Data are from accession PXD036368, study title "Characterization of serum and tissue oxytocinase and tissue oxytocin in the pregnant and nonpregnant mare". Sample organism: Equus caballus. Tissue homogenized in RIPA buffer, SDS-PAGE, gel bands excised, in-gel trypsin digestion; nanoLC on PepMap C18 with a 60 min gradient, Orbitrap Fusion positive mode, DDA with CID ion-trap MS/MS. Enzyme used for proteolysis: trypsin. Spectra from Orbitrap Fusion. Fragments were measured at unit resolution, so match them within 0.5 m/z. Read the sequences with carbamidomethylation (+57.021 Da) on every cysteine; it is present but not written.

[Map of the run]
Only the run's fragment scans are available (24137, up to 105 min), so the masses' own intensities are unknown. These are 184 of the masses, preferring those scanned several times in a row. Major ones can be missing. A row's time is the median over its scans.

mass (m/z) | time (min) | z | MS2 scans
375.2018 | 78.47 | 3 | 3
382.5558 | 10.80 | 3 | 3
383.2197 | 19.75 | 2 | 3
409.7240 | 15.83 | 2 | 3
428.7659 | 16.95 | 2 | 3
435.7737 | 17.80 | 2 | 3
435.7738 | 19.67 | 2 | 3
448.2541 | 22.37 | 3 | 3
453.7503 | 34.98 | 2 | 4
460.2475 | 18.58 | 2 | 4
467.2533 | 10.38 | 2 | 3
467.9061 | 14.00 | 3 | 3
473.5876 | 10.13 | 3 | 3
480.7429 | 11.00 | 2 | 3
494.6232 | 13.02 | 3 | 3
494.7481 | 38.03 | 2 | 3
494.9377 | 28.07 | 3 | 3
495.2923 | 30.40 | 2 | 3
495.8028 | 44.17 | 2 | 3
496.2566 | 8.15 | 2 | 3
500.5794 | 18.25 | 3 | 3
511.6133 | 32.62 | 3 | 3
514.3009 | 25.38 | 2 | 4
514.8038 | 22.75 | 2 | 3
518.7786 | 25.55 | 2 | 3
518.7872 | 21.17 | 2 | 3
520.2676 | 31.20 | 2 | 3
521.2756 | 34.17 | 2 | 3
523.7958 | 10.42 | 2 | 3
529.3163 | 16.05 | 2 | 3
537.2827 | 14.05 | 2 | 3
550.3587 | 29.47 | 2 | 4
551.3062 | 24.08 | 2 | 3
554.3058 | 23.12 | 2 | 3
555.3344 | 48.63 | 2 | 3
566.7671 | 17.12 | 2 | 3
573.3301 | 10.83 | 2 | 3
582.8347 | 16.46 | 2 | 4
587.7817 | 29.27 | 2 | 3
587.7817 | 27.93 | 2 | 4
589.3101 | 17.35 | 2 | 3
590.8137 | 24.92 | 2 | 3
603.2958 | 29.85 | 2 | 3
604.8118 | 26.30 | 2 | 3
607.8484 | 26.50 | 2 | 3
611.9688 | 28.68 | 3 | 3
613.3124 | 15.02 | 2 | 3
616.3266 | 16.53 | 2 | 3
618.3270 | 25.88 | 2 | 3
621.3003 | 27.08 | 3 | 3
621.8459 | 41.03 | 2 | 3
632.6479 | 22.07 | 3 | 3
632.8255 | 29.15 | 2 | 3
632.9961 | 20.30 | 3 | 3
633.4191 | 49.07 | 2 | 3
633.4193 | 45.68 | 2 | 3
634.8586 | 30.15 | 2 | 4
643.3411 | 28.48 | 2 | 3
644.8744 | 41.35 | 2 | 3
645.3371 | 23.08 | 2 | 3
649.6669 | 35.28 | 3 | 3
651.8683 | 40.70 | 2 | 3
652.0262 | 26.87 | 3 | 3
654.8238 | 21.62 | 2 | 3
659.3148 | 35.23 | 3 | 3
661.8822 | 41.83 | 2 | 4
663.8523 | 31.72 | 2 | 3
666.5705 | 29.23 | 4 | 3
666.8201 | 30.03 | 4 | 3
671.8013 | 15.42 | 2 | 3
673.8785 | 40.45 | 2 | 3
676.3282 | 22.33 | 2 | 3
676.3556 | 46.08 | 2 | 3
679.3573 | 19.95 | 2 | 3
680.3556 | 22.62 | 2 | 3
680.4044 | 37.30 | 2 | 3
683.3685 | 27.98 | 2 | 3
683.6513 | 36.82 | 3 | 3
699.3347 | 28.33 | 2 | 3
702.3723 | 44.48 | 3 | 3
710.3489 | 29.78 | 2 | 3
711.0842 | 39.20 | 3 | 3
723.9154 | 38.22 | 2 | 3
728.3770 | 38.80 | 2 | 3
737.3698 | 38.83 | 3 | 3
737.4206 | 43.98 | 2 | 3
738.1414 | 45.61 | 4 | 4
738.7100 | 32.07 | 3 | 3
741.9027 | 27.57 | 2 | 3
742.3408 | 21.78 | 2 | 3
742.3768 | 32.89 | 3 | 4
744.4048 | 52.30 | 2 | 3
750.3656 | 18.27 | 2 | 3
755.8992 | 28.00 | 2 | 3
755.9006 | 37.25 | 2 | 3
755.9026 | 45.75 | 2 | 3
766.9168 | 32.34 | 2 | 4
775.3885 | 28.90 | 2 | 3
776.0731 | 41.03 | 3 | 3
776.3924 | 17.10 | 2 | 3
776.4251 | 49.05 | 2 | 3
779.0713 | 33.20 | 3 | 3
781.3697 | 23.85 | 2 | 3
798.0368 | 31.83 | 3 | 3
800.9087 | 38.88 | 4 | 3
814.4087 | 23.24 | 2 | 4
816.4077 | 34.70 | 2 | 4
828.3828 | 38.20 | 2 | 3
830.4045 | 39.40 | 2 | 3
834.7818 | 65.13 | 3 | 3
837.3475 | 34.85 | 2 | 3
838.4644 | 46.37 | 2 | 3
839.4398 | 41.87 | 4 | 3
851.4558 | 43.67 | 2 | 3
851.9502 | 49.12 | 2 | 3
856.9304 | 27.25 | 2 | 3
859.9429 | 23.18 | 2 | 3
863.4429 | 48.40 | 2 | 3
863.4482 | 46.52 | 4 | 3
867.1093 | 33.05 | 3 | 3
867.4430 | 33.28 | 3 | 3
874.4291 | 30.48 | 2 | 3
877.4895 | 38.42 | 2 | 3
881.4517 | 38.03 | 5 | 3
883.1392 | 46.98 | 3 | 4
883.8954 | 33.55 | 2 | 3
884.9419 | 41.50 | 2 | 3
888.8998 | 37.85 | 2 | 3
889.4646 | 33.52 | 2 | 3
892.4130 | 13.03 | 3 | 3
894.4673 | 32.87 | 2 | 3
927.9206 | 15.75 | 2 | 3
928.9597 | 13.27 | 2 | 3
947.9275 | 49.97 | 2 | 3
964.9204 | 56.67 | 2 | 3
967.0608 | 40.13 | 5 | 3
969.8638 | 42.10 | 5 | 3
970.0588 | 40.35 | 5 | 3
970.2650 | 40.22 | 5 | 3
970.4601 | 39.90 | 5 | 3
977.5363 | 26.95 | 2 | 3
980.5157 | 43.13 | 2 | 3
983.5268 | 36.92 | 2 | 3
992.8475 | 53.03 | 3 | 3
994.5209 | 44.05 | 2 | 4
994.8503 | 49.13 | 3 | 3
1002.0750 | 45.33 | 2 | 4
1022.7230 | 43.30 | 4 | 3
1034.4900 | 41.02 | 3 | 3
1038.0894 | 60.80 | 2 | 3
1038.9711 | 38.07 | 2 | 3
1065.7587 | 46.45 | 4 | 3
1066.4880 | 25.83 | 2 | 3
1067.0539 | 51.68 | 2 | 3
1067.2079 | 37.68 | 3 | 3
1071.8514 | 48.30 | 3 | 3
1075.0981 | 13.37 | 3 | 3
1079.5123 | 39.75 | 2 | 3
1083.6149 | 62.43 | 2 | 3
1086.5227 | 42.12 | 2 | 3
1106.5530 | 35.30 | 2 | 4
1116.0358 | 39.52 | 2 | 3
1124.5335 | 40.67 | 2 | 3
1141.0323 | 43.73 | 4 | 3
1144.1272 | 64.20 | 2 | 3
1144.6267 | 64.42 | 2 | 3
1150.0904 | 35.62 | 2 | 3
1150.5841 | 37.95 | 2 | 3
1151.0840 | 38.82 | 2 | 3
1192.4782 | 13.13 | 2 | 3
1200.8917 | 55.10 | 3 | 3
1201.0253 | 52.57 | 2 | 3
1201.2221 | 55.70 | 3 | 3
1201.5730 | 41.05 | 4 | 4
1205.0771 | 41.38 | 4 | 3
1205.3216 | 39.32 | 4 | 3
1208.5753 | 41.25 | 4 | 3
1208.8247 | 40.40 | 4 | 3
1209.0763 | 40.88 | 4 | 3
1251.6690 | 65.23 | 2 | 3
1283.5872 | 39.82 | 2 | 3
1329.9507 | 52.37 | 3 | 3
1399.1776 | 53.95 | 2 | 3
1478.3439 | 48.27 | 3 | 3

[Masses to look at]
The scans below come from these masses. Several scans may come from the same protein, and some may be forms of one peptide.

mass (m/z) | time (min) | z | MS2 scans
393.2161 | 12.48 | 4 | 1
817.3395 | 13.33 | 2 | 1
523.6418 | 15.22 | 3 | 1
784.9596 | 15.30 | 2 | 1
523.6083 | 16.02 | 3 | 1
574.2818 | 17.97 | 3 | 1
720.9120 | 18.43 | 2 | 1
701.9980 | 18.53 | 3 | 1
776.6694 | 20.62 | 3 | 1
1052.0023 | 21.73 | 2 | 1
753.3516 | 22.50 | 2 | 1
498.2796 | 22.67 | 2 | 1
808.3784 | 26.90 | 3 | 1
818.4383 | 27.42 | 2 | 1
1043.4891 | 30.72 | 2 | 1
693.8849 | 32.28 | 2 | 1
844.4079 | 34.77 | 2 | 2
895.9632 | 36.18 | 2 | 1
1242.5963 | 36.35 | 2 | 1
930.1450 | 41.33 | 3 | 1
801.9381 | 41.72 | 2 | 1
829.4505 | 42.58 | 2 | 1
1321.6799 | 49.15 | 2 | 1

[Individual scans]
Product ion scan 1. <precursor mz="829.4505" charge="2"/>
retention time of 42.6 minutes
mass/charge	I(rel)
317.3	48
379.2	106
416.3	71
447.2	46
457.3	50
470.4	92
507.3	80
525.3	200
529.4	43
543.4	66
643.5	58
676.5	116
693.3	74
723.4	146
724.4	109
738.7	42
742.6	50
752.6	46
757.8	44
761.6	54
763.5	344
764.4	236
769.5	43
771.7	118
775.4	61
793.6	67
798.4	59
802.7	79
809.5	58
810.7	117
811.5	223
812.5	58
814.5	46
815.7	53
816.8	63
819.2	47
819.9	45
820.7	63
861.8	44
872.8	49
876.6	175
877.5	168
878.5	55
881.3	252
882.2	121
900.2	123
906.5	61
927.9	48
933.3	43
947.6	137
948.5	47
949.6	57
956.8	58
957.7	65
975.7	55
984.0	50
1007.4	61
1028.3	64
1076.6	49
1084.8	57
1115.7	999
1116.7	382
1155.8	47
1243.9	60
What each peak is:
| m/z | ion |
|---|---|
| 1115.7 | y(11) |
| 1116.7 | y(11) isotope |
| 763.5 | y(7) |
| 525.3 | b(5)-H2O |
| 876.6 | y(8) |
| 947.6 | y(9) |
| 676.5 | y(6) |
| 693.3 | b(7)-H2O |
| 416.3 | y(4) |
| 543.4 | b(5) |
| 1243.9 | y(12) |
| 948.5 | y(9) isotope |
| 529.4 | y(5) |
Peptide: EPSTQPAAISFLGALR
Confidence in the match: 99%
Source protein: Glucose-6-phosphate exchanger SLC37A2 (SLC37A2, A0A9L0TLV2)

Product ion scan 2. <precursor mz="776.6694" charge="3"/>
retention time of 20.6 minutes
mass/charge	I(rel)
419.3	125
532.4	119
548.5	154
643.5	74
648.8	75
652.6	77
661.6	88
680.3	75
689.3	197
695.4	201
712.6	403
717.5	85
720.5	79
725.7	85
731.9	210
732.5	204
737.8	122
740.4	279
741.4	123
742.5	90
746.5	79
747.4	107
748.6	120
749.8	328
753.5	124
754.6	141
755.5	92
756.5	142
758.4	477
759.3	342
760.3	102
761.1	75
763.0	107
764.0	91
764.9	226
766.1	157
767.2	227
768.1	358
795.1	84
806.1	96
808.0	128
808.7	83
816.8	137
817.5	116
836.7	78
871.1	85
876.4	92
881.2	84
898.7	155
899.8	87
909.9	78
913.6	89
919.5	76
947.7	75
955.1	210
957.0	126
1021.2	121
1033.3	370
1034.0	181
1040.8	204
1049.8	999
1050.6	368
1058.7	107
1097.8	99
What each peak is:
| m/z | ion |
|---|---|
| 1049.8 | y(18)^2+ |
| 1033.3 | b(18)^2+ |
| 955.1 | b(17)^2+ |
| 695.4 | y(5) |
| 689.3 | a(7) or b(18)^3+ |
| 898.7 | b(16)^2+ |
| 816.8 | b(15)^2+ |
| 419.3 | y(3) |
| 1021.2 | y(17)^2+ |
| 532.4 | y(4) |
| 1097.8 | b(19)^2+ |
| 806.1 | y(13)^2+ |
| 652.6 | b(12)^2+ |
Peptide: TQGEGDERAETEEEAYLRED via the M+1 peak
Confidence in the match: 98%
Source protein: Diablo IAP-binding mitochondrial protein (DIABLO, F7D7B2)

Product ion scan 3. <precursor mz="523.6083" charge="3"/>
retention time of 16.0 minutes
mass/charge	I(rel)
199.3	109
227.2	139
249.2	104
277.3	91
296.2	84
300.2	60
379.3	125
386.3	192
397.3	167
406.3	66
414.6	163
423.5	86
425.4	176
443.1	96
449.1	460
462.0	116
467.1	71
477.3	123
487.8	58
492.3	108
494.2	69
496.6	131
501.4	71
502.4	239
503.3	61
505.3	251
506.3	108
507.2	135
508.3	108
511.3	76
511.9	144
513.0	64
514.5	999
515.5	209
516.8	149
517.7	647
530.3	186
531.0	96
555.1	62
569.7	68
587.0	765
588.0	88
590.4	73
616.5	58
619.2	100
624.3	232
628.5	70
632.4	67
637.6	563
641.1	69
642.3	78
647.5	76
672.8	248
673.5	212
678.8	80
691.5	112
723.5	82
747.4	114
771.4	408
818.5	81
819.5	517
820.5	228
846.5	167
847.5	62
What each peak is:
| m/z | ion |
|---|---|
| 587.0 | y(10)^2+ |
| 517.7 | p-H2O^3+ |
| 637.6 | y(11)^2+ |
| 449.1 | y(12)^3+ |
| 672.8 | y(12)^2+ |
| 624.3 | y(5) |
| 530.3 | y(9)^2+ |
| 397.3 | b(4) |
| 846.5 | b(8) |
| 516.8 | b(10)^2+ |
| 379.3 | b(4)-H2O |
| 462.0 | y(8)^2+ |
| 492.3 | b(5)-H2O |
| 296.2 | b(3) |
| 723.5 | y(6) |
| 647.5 | b(6) |
| 628.5 | y(11)-H2O^2+ |
| 847.5 | b(8) isotope |
Peptide: [Gln->pyro-Glu]-QIATLHAQVSDM[Oxidation]KK
Confidence in the match: 99%
Source protein: Myosin-9 (MYH9, F6X485)

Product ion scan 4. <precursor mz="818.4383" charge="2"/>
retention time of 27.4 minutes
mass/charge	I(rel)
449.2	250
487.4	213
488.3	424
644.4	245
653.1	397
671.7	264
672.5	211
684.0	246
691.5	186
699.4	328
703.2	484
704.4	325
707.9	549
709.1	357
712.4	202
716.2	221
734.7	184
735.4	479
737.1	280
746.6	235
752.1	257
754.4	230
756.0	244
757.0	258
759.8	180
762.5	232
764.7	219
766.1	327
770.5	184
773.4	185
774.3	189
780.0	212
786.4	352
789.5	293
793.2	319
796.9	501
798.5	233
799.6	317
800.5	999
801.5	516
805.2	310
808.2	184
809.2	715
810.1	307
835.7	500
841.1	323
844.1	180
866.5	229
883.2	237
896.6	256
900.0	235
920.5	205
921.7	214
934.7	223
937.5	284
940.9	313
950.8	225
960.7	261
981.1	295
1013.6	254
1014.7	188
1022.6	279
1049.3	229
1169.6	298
What each peak is:
| m/z | ion |
|---|---|
| 809.2 | p-H2O^2+ |
| 735.4 | b(8)-H2O |
| 699.4 | y(6) |
| 1169.6 | b(12)-H2O |
| 937.5 | b(10) |
| 449.2 | y(4) |
| 684.0 | y(13)^2+ |
| 866.5 | b(9) |
| 920.5 | b(10)-NH3 |
| 770.5 | y(7) |
Peptide: AVVVNAAQLASYSQSK
Confidence in the match: 30%
Other possibilities: RRAPGEGAAAPQGELR (prob. 5%)
Source protein: Mitochondrial 2-oxoglutarate/malate carrier protein (SLC25A11, A0A9L0RV89), if the peptide is right

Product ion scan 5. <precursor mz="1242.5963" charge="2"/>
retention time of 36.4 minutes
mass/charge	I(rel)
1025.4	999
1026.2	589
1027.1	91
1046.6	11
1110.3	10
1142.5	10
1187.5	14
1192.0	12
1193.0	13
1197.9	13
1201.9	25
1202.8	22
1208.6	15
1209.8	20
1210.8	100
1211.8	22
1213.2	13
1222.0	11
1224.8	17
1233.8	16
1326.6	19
What each peak is: no ion series assigned
Peptide: LQQLFNHTM[Oxidation]FILEQ[Deamidated]EEYQR
Confidence in the match: 20%
Other possibilities: LQQLFNHTM[Oxidation]FILEQEEYQ[Deamidated]R (prob. 15%); LQQLFN[Deamidated]HTM[Oxidation]FILEQEEYQR (prob. 10%)
Source protein: Myosin-9 (MYH9, F6X485), if the peptide is right

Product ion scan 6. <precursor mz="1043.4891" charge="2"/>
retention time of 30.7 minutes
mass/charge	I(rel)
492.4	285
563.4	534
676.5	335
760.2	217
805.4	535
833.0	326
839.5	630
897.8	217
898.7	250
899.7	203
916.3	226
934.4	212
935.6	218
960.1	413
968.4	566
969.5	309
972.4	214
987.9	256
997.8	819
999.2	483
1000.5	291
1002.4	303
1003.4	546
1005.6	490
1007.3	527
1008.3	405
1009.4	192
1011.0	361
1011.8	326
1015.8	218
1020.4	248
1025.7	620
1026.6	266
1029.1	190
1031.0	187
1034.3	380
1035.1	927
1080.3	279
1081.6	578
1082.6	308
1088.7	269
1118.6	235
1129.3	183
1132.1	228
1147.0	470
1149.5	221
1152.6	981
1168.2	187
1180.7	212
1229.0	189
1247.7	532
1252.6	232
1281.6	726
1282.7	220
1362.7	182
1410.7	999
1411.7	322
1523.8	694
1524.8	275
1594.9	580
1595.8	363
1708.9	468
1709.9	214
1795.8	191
What each peak is:
| m/z | ion |
|---|---|
| 1410.7 | b(12) |
| 1152.6 | b(10) |
| 1281.6 | b(11) |
| 1523.8 | b(13) |
| 839.5 | b(7) |
| 1594.9 | b(14) |
| 1081.6 | b(9) |
| 968.4 | b(8) |
| 805.4 | y(8) |
| 563.4 | y(6) |
| 1247.7 | y(12) |
| 1005.6 | y(10) |
| 1708.9 | b(15) |
| 1034.3 | p-H2O^2+ |
| 1595.8 | b(14) isotope |
| 676.5 | y(7) |
| 1411.7 | b(12) isotope |
| 969.5 | b(8) isotope |
| 1082.6 | b(9) isotope |
| 492.4 | y(5) |
| 1524.8 | b(13) isotope |
| 898.7 | b(16)^2+ |
| 1118.6 | y(11) |
| 1282.7 | b(11) isotope |
| 760.2 | y(14)^2+ |
| 1709.9 | b(15) isotope |
| 934.4 | y(9) |
| 1795.8 | b(16) |
| 1362.7 | y(13) |
Peptide: [Gln->pyro-Glu]-QAQQERDELAEEIANSSGK
Confidence in the match: 99%
Source protein: Myosin-9 (MYH9, F6X485)

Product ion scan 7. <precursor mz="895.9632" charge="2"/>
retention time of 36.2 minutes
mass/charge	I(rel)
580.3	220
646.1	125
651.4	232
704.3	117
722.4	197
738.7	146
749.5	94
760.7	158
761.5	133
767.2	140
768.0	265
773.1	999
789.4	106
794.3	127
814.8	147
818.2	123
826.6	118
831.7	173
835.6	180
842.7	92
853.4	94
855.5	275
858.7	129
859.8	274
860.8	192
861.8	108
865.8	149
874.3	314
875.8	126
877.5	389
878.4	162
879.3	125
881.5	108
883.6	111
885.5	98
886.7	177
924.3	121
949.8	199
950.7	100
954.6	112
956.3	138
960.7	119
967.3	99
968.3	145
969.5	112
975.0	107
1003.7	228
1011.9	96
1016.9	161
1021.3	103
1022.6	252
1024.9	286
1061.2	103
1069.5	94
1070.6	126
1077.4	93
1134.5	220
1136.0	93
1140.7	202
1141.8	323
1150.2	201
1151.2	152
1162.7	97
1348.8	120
What each peak is:
| m/z | ion |
|---|---|
| 773.1 | y(14)^2+ |
| 651.4 | y(5) |
| 580.3 | y(4) |
| 1140.7 | b(11) |
| 722.4 | y(6) |
| 835.6 | y(7) |
| 1348.8 | y(12) |
| 704.3 | y(6)-H2O |
| 885.5 | b(8) |
| 1162.7 | y(10) |
Peptide: M[Oxidation]VPVSVQQALAAYNQR
Confidence in the match: 99%
Source protein: Programmed cell death 6-interacting protein (PDCD6IP, A0A3Q2HWB5)

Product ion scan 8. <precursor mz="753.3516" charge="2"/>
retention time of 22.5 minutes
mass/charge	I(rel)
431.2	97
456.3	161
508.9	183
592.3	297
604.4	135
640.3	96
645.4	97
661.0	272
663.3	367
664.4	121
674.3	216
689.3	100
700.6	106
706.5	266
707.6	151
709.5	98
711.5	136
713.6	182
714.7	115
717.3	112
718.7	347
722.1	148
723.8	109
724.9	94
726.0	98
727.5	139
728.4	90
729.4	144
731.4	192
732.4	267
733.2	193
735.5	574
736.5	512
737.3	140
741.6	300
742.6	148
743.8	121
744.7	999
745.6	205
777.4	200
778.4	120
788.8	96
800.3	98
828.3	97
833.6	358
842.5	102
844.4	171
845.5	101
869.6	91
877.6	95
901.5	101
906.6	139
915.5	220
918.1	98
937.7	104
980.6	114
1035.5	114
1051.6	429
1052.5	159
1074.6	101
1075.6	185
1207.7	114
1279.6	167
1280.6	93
What each peak is:
| m/z | ion |
|---|---|
| 744.7 | p-H2O^2+ |
| 706.5 | y(6) |
| 777.4 | y(7) |
| 1279.6 | y(11) |
| 707.6 | y(6) isotope |
| 729.4 | b(6) |
| 906.6 | y(8) |
| 778.4 | y(7) isotope |
| 1035.5 | y(9) |
| 901.5 | b(8) |
| 800.3 | b(7) |
| 640.3 | y(11)^2+ |
| 1280.6 | y(11) isotope |
Peptide: LLDEEEATDSDLR
Confidence in the match: 99%
Source protein: Programmed cell death 6-interacting protein (PDCD6IP, A0A3Q2HWB5)

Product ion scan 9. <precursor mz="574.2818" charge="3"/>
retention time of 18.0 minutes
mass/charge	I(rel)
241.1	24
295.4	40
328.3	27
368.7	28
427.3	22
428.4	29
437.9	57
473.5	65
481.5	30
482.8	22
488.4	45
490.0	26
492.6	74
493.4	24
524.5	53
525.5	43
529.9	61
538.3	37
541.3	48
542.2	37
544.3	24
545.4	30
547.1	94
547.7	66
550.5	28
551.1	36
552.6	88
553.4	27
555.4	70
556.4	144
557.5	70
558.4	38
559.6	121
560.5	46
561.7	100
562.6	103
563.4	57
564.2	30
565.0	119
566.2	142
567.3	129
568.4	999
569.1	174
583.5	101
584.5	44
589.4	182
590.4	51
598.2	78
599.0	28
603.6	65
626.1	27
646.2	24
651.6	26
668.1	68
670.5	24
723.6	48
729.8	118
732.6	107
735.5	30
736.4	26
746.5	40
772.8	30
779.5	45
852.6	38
What each peak is:
| m/z | ion |
|---|---|
| 568.4 | p-H2O^3+ |
| 732.6 | y(12)^2+ |
| 552.6 | b(9)^2+ |
| 746.5 | y(6) |
Peptide: QEEEM[Oxidation]IAKEEELVK
Confidence in the match: 99%
Source protein: Myosin-9 (MYH9, F6X485)

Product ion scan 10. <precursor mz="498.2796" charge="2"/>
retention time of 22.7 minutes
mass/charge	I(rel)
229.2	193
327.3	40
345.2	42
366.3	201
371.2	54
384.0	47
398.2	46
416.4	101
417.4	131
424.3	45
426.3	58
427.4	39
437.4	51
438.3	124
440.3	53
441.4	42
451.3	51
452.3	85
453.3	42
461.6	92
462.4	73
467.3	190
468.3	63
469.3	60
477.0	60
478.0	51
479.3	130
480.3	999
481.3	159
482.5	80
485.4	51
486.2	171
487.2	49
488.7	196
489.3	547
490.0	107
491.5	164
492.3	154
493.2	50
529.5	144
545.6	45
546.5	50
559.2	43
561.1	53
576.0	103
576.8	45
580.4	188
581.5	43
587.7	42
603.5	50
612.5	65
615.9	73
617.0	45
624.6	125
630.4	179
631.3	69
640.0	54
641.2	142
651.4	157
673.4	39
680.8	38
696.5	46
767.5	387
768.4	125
What each peak is:
| m/z | ion |
|---|---|
| 489.3 | p-H2O^2+ |
| 767.5 | b(8) |
| 366.3 | y(3) |
| 229.2 | y(2) |
| 467.3 | y(4) |
| 580.4 | y(5) |
| 630.4 | b(7) |
| 651.4 | y(6) |
| 529.5 | b(6) |
| 768.4 | b(8) isotope |
| 416.4 | b(5) |
| 631.3 | b(7) isotope |
| 612.5 | b(7)-H2O |
| 468.3 | y(4) isotope |
| 398.2 | b(5)-H2O |
| 581.5 | y(5) isotope |
| 345.2 | b(4) |
| 327.3 | b(4)-H2O |
Peptide: GSSLALTHPL
Confidence in the match: 99%
Source protein: Glucose-6-phosphate exchanger SLC37A2 (SLC37A2, A0A9L0TLV2)

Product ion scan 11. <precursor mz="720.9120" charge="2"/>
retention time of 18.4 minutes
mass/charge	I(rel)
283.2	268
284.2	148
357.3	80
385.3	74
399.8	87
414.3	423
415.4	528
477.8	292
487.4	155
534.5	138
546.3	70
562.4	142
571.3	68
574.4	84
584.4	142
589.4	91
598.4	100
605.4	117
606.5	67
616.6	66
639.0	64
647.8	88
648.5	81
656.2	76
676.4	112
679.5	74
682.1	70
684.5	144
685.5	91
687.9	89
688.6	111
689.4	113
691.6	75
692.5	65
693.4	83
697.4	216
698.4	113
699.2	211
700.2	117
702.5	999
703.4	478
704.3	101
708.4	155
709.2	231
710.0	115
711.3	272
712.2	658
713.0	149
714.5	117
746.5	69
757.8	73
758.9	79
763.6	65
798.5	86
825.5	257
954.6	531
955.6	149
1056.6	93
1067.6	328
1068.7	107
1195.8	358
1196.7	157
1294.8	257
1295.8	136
What each peak is:
| m/z | ion |
|---|---|
| 712.2 | p-H2O^2+ |
| 954.6 | b(8) |
| 1195.8 | b(10) |
| 1067.6 | b(9) |
| 477.8 | b(8)^2+ |
| 1294.8 | b(11) |
| 825.5 | b(7) |
| 697.4 | b(6) |
| 1196.7 | b(10) isotope |
| 487.4 | y(4) |
| 955.6 | b(8) isotope |
| 584.4 | b(5) |
| 534.5 | b(9)^2+ |
| 1295.8 | b(11) isotope |
| 698.4 | b(6) isotope |
| 1068.7 | b(9) isotope |
| 598.4 | y(5)-H2O or b(10)^2+ |
| 1056.6 | y(9) |
| 357.3 | a(3) or y(3)-NH3 |
| 679.5 | b(6)-H2O |
| 385.3 | b(3) |
| 616.6 | y(5) |
Peptide: RVEAQLQELQVK
Confidence in the match: 99%
Source protein: Myosin-9 (MYH9, F6X485)

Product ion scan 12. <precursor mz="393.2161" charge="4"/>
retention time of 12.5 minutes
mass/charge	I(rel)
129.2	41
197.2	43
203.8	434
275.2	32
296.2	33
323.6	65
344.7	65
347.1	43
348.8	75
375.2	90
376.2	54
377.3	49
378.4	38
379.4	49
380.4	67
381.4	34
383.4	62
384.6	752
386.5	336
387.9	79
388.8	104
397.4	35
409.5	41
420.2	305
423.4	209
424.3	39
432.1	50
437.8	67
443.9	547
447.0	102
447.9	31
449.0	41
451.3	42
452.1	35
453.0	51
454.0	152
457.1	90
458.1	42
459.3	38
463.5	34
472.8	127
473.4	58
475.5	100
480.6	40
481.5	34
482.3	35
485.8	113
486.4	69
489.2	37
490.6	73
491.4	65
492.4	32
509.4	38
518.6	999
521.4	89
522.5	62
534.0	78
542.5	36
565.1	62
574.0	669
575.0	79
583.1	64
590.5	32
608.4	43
What each peak is:
| m/z | ion |
|---|---|
| 574.0 | b(11)-H2O^2+ |
| 443.9 | y(12)^3+ |
| 203.8 | y(3)^2+ |
| 386.5 | y(10)^3+ |
| 420.2 | y(11)^3+ |
| 423.4 | b(8)-H2O^2+ |
| 454.0 | y(8)^2+ |
| 472.8 | b(9)-H2O^2+ |
| 388.8 | p-H2O^4+ |
| 475.5 | b(13)^3+ or y(13)-H2O^3+ |
| 521.4 | y(4) |
| 608.4 | y(5) |
| 275.2 | y(2) |
Peptide: QIATLHAQVSDMKK
Confidence in the match: 99%
Source protein: Myosin-9 (MYH9, F6X485)

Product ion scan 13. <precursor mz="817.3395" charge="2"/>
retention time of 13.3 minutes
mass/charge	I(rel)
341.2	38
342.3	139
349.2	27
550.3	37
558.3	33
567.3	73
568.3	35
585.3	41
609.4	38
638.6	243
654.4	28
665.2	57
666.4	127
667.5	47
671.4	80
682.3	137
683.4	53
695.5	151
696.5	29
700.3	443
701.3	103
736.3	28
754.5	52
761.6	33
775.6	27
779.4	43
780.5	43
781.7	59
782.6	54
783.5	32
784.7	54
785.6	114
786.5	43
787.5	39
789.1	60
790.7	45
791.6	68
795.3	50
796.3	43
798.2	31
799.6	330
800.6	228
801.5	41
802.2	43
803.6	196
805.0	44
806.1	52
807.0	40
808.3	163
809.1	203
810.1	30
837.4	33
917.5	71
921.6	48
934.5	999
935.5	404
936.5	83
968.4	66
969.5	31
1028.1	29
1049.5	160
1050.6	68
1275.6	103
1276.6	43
What each peak is:
| m/z | ion |
|---|---|
| 934.5 | y(9) |
| 700.3 | b(6) |
| 935.5 | y(9) isotope |
| 638.6 | y(12)^2+ |
| 808.3 | p-H2O^2+ |
| 1049.5 | y(10) |
| 695.5 | y(13)^2+ |
| 342.3 | b(3)-NH3 |
| 682.3 | b(6)-H2O |
| 666.4 | y(6) |
| 1275.6 | y(12) |
| 701.3 | b(6) isotope |
| 567.3 | b(5)-H2O |
| 917.5 | y(9)-NH3 |
| 1050.6 | y(10) isotope |
| 968.4 | b(9) |
| 667.5 | y(6) isotope |
| 780.5 | y(7) |
| 1276.6 | y(12) isotope |
| 779.4 | b(7)-H2O |
| 585.3 | b(5) |
| 341.2 | b(3)-H2O |
| 609.4 | y(5) |
| 969.5 | b(9) isotope |
| 349.2 | y(3) |
Peptide: EDNPEDPGNGPYSSR
Confidence in the match: 99%
Source protein: Glucose-6-phosphate exchanger SLC37A2 (SLC37A2, A0A9L0TLV2)

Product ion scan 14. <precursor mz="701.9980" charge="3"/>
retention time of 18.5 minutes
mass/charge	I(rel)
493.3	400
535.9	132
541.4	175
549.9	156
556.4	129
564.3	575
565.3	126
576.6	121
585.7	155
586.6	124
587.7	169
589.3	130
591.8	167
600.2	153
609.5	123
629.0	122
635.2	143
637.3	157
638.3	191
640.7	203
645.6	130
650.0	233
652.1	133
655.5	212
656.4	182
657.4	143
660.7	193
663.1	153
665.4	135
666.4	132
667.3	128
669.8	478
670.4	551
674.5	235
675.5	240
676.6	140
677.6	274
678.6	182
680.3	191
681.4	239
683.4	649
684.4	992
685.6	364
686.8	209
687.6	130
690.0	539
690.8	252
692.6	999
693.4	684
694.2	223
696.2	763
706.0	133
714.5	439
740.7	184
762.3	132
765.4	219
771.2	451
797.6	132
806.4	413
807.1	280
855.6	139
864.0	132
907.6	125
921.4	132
What each peak is:
| m/z | ion |
|---|---|
| 696.2 | p-H2O^3+ |
| 564.3 | y(6) |
| 771.2 | b(13)^2+ |
| 714.5 | b(12)^2+ |
| 806.4 | y(8) |
| 493.3 | y(5) |
| 650.0 | b(11)^2+ |
| 549.9 | b(9)^2+ |
| 864.0 | b(15)^2+ |
| 565.3 | y(6) isotope |
| 907.6 | b(16)^2+ |
Peptide: QAQQERDELAEEIAN[Deamidated]SSGK
Confidence in the match: 30%
Source protein: Myosin-9 (MYH9, F6X485), if the peptide is right

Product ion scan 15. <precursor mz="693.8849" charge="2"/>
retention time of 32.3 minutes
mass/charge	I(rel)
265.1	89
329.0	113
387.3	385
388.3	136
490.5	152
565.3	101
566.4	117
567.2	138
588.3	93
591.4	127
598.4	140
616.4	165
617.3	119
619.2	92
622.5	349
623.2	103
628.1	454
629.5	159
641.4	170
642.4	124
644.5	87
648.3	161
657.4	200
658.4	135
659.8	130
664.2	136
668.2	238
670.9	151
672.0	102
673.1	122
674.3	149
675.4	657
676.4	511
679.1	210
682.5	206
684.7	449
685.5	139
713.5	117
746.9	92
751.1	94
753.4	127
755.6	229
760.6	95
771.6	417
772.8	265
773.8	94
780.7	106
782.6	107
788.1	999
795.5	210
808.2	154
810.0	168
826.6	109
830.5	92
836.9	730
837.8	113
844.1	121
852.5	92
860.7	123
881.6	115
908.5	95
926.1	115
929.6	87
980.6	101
What each peak is:
| m/z | ion |
|---|---|
| 684.7 | p-H2O^2+ |
| 771.6 | y(7) |
| 616.4 | b(7) |
| 674.3 | y(6) |
| 713.5 | b(8) |
| 929.6 | y(9) |
Peptide: LTGADGTPPGFLLK
Confidence in the match: 90%
Source protein: Mitochondrial 2-oxoglutarate/malate carrier protein (SLC25A11, A0A9L0RV89)

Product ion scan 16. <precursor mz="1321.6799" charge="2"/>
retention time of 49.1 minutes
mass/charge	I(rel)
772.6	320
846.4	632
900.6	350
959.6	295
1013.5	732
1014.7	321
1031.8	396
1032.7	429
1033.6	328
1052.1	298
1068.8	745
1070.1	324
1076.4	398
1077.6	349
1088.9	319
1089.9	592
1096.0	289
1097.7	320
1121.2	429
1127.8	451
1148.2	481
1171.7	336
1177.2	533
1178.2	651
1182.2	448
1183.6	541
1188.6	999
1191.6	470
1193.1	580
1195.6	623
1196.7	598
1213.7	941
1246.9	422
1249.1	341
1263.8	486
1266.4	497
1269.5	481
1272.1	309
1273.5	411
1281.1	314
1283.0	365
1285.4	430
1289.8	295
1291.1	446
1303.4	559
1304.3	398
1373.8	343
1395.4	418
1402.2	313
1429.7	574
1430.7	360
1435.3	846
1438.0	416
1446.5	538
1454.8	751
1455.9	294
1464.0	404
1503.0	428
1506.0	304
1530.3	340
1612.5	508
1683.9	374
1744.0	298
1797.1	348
What each peak is:
| m/z | ion |
|---|---|
| 1188.6 | b(11) |
| 1213.7 | y(11) |
| 1454.8 | y(13) |
| 1013.5 | y(9) |
| 846.4 | b(8) |
| 1429.7 | b(13) |
| 1683.9 | y(15) |
| 1430.7 | b(13) isotope |
| 900.6 | y(8) |
| 1797.1 | y(16) |
| 1014.7 | y(9) isotope |
| 772.6 | y(7) |
| 959.6 | b(9) |
| 1455.9 | y(13) isotope |
Peptide: KLEGDSTDLNDQIAELQAQIAELK
Confidence in the match: 90%
Source protein: Myosin-9 (MYH9, F6X485)

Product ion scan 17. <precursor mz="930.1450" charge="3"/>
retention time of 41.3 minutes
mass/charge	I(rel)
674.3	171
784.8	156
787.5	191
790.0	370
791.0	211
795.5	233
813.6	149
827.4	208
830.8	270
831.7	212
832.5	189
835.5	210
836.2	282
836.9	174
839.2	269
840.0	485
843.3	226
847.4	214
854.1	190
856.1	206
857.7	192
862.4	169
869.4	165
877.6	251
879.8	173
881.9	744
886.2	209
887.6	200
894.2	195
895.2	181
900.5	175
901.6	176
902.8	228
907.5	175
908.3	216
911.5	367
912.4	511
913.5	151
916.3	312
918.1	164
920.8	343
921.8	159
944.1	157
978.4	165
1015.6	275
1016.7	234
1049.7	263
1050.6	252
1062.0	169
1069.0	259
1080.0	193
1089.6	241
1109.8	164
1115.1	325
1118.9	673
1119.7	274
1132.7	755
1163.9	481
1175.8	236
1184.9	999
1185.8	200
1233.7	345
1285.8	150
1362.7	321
What each peak is:
| m/z | ion |
|---|---|
| 1184.9 | y(22)^2+ |
| 916.3 | y(8) |
| 1015.6 | y(9) |
| 795.5 | b(15)^2+ |
| 887.6 | b(17)^2+ |
| 787.5 | y(7) |
| 674.3 | y(6) |
Peptide: SGFEPASLKEEVGEEAIVELVENGKK
Confidence in the match: 75%
Source protein: Myosin-9 (MYH9, F6X485), if the peptide is right

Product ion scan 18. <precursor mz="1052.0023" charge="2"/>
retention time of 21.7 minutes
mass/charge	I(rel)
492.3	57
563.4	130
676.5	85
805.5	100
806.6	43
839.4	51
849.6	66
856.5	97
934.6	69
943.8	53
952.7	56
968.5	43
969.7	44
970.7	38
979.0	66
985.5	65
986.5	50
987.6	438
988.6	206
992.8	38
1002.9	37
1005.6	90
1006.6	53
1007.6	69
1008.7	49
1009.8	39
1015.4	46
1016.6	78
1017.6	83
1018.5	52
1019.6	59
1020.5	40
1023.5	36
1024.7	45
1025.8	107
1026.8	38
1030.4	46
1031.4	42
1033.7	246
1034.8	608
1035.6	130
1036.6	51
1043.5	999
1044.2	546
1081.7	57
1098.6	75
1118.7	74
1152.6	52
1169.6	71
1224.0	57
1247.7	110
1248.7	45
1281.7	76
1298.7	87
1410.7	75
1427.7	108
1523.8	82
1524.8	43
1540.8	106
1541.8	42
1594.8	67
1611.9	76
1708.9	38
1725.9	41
Against scan 6, this peptide measures about 17.03 Da heavier. Recurring here: scan 6's y(5), y(6), y(7), y(8), y(9), y(10), y(11) and y(12). Moved by the same mass: that scan's b(7) to 856.5, b(8) to 985.5, b(9) to 1098.6, b(10) to 1169.6, b(11) to 1298.7.
What each peak is:
| m/z | ion |
|---|---|
| 563.4 | y(6) |
| 1247.7 | y(12) |
| 1427.7 | b(12) |
| 1540.8 | b(13) |
| 805.5 | y(8) |
| 856.5 | b(7) |
| 1005.6 | y(10) |
| 1298.7 | b(11) |
| 676.5 | y(7) |
| 1523.8 | b(13)-NH3 |
| 1281.7 | b(11)-NH3 |
| 1611.9 | b(14) |
| 1410.7 | b(12)-NH3 |
| 1098.6 | b(9) |
| 1118.7 | y(11) |
| 1169.6 | b(10) |
| 934.6 | y(9) |
| 1594.8 | b(14)-NH3 |
| 985.5 | b(8) |
| 492.3 | y(5) |
| 1081.7 | b(9)-NH3 |
| 952.7 | y(17)^2+ |
| 1006.6 | y(10) isotope |
| 1152.6 | b(10)-NH3 |
| 839.4 | b(7)-NH3 |
| 986.5 | b(8) isotope |
| 1248.7 | y(12) isotope |
| 1524.8 | b(13)-NH3 isotope |
| 806.6 | y(8) isotope |
| 968.5 | b(8)-NH3 |
| 1541.8 | b(13) isotope |
| 1725.9 | b(15) |
| 1708.9 | b(15)-NH3 |
Peptide: QAQQERDELAEEIANSSGK
Confidence in the match: 99%
Source protein: Myosin-9 (MYH9, F6X485)

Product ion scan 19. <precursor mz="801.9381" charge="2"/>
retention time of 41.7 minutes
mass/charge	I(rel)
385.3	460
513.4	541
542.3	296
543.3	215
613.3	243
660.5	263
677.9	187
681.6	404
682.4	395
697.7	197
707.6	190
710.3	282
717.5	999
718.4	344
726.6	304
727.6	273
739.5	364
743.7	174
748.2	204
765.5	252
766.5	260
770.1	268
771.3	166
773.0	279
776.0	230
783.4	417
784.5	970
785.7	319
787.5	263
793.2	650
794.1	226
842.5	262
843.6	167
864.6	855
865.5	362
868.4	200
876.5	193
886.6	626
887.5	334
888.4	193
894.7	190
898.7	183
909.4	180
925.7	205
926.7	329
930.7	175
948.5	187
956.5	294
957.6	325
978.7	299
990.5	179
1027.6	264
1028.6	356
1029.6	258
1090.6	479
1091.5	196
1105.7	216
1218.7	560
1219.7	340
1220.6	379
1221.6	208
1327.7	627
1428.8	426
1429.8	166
What each peak is:
| m/z | ion |
|---|---|
| 717.5 | y(6) |
| 864.6 | y(7) |
| 793.2 | p-H2O^2+ |
| 886.6 | b(8) |
| 1218.7 | b(11) |
| 513.4 | y(4) |
| 1090.6 | b(10) |
| 385.3 | y(3) |
| 1428.8 | b(13) |
| 1220.6 | y(10) |
| 739.5 | b(7) |
| 865.5 | y(7) isotope |
| 718.4 | y(6) isotope |
| 1219.7 | b(11) isotope |
| 887.5 | b(8) isotope |
| 660.5 | y(5) |
| 1105.7 | y(9) |
| 1221.6 | y(10) isotope |
| 925.7 | b(9)-H2O |
| 1091.5 | b(10) isotope |
| 1429.8 | b(13) isotope |
Peptide: LAVVDQLFGM[Oxidation]QPIR
Confidence in the match: 99%
Source protein: Asparagine synthetase [glutamine-hydrolyzing] (ASNS, A0A3Q2GZL7)

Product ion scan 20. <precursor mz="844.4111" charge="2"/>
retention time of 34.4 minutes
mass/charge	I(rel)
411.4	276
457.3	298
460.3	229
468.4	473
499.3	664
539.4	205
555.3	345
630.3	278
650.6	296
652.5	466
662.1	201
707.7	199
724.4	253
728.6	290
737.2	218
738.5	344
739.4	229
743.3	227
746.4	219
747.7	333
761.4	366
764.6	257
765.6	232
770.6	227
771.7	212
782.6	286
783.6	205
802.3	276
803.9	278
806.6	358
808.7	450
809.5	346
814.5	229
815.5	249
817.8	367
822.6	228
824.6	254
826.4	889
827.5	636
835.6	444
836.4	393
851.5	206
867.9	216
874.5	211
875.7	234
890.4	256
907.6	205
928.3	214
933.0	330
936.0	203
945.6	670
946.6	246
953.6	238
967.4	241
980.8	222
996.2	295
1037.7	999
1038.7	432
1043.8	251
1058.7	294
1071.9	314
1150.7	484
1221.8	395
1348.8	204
What each peak is:
| m/z | ion |
|---|---|
| 945.6 | y(8) |
| 499.3 | b(4) |
| 835.6 | p-H2O^2+ |
| 1058.7 | y(9) |
| 630.3 | b(5) |
| 724.4 | y(12)^2+ |
| 946.6 | y(8) isotope |
| 814.5 | b(7) |
| 743.3 | b(6) |
| 746.4 | y(6) |
| 874.5 | y(7) |
Peptide: [Gln->pyro-Glu]-QEEEMIAKEEELVK
Confidence in the match: 99%
Source protein: Myosin-9 (MYH9, F6X485)

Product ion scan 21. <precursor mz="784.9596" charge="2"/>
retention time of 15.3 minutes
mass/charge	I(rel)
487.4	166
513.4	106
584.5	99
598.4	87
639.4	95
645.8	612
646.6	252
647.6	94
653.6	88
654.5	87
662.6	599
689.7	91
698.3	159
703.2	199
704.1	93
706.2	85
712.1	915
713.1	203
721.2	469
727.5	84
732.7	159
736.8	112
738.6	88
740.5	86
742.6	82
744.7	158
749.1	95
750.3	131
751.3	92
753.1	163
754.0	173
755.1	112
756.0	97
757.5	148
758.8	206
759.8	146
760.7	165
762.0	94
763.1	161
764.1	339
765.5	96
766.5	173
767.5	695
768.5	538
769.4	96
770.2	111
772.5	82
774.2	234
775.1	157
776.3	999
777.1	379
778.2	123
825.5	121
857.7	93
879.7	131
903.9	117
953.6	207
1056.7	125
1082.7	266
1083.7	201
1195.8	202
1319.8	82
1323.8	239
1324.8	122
Against scan 11, this peptide measures about 128.10 Da heavier. Recurring here: scan 11's y(4) and y(9). Shifted by that mass: scan 11's b(3) to 513.4 (b(4) here), b(6) to 825.5 (b(7) here), b(7) to 953.6 (b(8) here), b(8) to 1082.7 (b(9) here), b(9) to 1195.8 (b(10) here).
What each peak is:
| m/z | ion |
|---|---|
| 776.3 | p-H2O^2+ |
| 712.1 | b(12)^2+ or y(12)-H2O^2+ |
| 662.6 | b(11)^2+ |
| 721.2 | y(12)^2+ |
| 1082.7 | b(9) |
| 1323.8 | b(11) |
| 953.6 | b(8) |
| 1195.8 | b(10) |
| 1083.7 | b(9) isotope |
| 487.4 | y(4) |
| 1056.7 | y(9) |
| 1324.8 | b(11) isotope |
| 825.5 | b(7) |
| 513.4 | b(4) |
| 584.5 | b(5) |
| 857.7 | y(7) |
| 598.4 | y(5)-H2O or b(10)^2+ |
Peptide: KRVEAQLQELQVK
Confidence in the match: 99%
Source protein: Myosin-9 (MYH9, F6X485)

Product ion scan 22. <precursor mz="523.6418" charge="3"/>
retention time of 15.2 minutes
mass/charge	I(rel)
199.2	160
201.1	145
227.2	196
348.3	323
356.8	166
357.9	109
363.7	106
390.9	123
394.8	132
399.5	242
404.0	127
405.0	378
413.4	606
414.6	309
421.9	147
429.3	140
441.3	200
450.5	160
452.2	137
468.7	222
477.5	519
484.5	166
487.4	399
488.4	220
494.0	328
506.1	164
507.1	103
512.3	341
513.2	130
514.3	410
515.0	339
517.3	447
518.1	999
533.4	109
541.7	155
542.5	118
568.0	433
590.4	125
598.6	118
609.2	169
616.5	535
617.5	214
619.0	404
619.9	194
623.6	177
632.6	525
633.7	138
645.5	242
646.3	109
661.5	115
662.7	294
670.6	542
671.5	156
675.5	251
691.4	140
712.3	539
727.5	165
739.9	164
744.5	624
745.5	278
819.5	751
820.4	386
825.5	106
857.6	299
The same neutral mass as scan 21, at another charge and at about the same time. Recurring here: that scan's b(7), b(11)^2+, y(4) and y(7).
What each peak is:
| m/z | ion |
|---|---|
| 744.5 | y(6) |
| 413.4 | b(7)^2+ |
| 616.5 | y(5) |
| 477.5 | b(8)^2+ |
| 487.4 | y(4) |
| 857.6 | y(7) |
| 662.7 | b(11)^2+ |
| 745.5 | y(6) isotope |
| 617.5 | y(5) isotope |
| 356.8 | b(6)^2+ |
| 727.5 | y(6)-NH3 |
| 429.3 | y(7)^2+ |
| 598.6 | b(10)^2+ |
| 825.5 | b(7) |
Peptide: KRVEAQLQELQVK
Confidence in the match: 99%
Source protein: Myosin-9 (MYH9, F6X485)

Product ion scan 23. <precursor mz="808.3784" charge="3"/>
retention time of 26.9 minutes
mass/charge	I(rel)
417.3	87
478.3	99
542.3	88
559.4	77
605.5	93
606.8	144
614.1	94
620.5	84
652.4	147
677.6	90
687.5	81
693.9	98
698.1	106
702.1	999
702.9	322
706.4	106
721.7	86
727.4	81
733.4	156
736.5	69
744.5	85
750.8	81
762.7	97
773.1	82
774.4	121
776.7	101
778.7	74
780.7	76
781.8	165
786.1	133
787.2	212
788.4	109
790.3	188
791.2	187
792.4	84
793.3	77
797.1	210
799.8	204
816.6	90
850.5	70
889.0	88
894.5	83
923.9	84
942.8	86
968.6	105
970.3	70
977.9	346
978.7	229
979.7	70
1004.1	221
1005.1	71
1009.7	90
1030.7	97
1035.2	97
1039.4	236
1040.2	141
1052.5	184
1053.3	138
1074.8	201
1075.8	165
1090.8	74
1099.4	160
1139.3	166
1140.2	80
What each peak is:
| m/z | ion |
|---|---|
| 1039.4 | b(18)^2+ |
| 1004.1 | b(17)^2+ |
| 1139.3 | b(20)^2+ |
| 1099.4 | y(19)^2+ |
| 786.1 | b(13)^2+ |
| 706.4 | y(7) or y(13)^2+ |
| 968.6 | b(16)^2+ |
| 1035.2 | y(18)^2+ |
| 542.3 | y(6)-NH3 |
| 889.0 | y(16)^2+ |
| 417.3 | y(4) |
| 620.5 | b(10)^2+ |
| 559.4 | y(6) |
| 850.5 | b(14)-H2O^2+ |
| 970.3 | y(17)^2+ |
Peptide: ILQEYVEHQVDDTM[Oxidation]M[Oxidation]AAAAQK
Confidence in the match: 99%
Source protein: Asparagine synthetase [glutamine-hydrolyzing] (ASNS, A0A3Q2GZL7)

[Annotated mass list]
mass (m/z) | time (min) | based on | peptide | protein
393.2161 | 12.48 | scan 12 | QIATLHAQVSDMKK | MYH9
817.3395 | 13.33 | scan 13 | EDNPEDPGNGPYSSR | SLC37A2
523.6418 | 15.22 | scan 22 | KRVEAQLQELQVK | MYH9
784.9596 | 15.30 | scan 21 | KRVEAQLQELQVK | MYH9
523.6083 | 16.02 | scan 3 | [Gln->pyro-Glu]-QIATLHAQVSDM[Oxidation]KK | MYH9
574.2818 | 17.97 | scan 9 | QEEEM[Oxidation]IAKEEELVK | MYH9
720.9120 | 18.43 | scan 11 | RVEAQLQELQVK | MYH9
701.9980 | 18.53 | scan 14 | QAQQERDELAEEIAN[Deamidated]SSGK (only a guess) | MYH9, if the peptide is right
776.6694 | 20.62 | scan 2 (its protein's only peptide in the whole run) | TQGEGDERAETEEEAYLRED via the M+1 peak | DIABLO (rests on one peptide)
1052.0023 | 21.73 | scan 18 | QAQQERDELAEEIANSSGK | MYH9
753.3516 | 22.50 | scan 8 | LLDEEEATDSDLR | PDCD6IP
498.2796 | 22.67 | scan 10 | GSSLALTHPL | SLC37A2
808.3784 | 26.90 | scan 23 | ILQEYVEHQVDDTM[Oxidation]M[Oxidation]AAAAQK | ASNS
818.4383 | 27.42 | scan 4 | AVVVNAAQLASYSQSK (only a guess) | SLC25A11, if the peptide is right
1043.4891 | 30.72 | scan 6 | [Gln->pyro-Glu]-QAQQERDELAEEIANSSGK | MYH9
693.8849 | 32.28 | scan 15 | LTGADGTPPGFLLK | SLC25A11
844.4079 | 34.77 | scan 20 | [Gln->pyro-Glu]-QEEEMIAKEEELVK | MYH9
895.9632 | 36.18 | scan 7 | M[Oxidation]VPVSVQQALAAYNQR | PDCD6IP
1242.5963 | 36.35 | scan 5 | LQQLFNHTM[Oxidation]FILEQ[Deamidated]EEYQR (only a guess) | MYH9, if the peptide is right
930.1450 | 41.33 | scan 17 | SGFEPASLKEEVGEEAIVELVENGKK (uncertain) | MYH9, if the peptide is right
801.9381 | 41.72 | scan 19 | LAVVDQLFGM[Oxidation]QPIR | ASNS
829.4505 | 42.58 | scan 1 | EPSTQPAAISFLGALR | SLC37A2
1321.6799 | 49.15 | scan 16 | KLEGDSTDLNDQIAELQAQIAELK | MYH9

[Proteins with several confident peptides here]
- Scans 1, 10 and 13: 3 peptides of Glucose-6-phosphate exchanger SLC37A2 (SLC37A2, A0A9L0TLV2). These scans cover residues 251-265, 278-293 and 497-506 of its 506 residues.
- Scans 3, 6, 9, 11, 12, 16, 18, 20, 21 and 22: 6 peptides of Myosin-9 (MYH9, F6X485). These scans cover residues 864-877, 1073-1096, 1269-1281, 1379-1392 and 1719-1737 of its 1981 residues. Scans 5, 14 and 17 may belong here too.
- Scans 7 and 8: 2 peptides of Programmed cell death 6-interacting protein (PDCD6IP, A0A3Q2HWB5). These scans cover residues 358-373 and 457-469 of its 907 residues.
- Scans 19 and 23: 2 peptides of Asparagine synthetase [glutamine-hydrolyzing] (ASNS, A0A3Q2GZL7). These scans cover residues 50-63 and 549-569 of its 626 residues.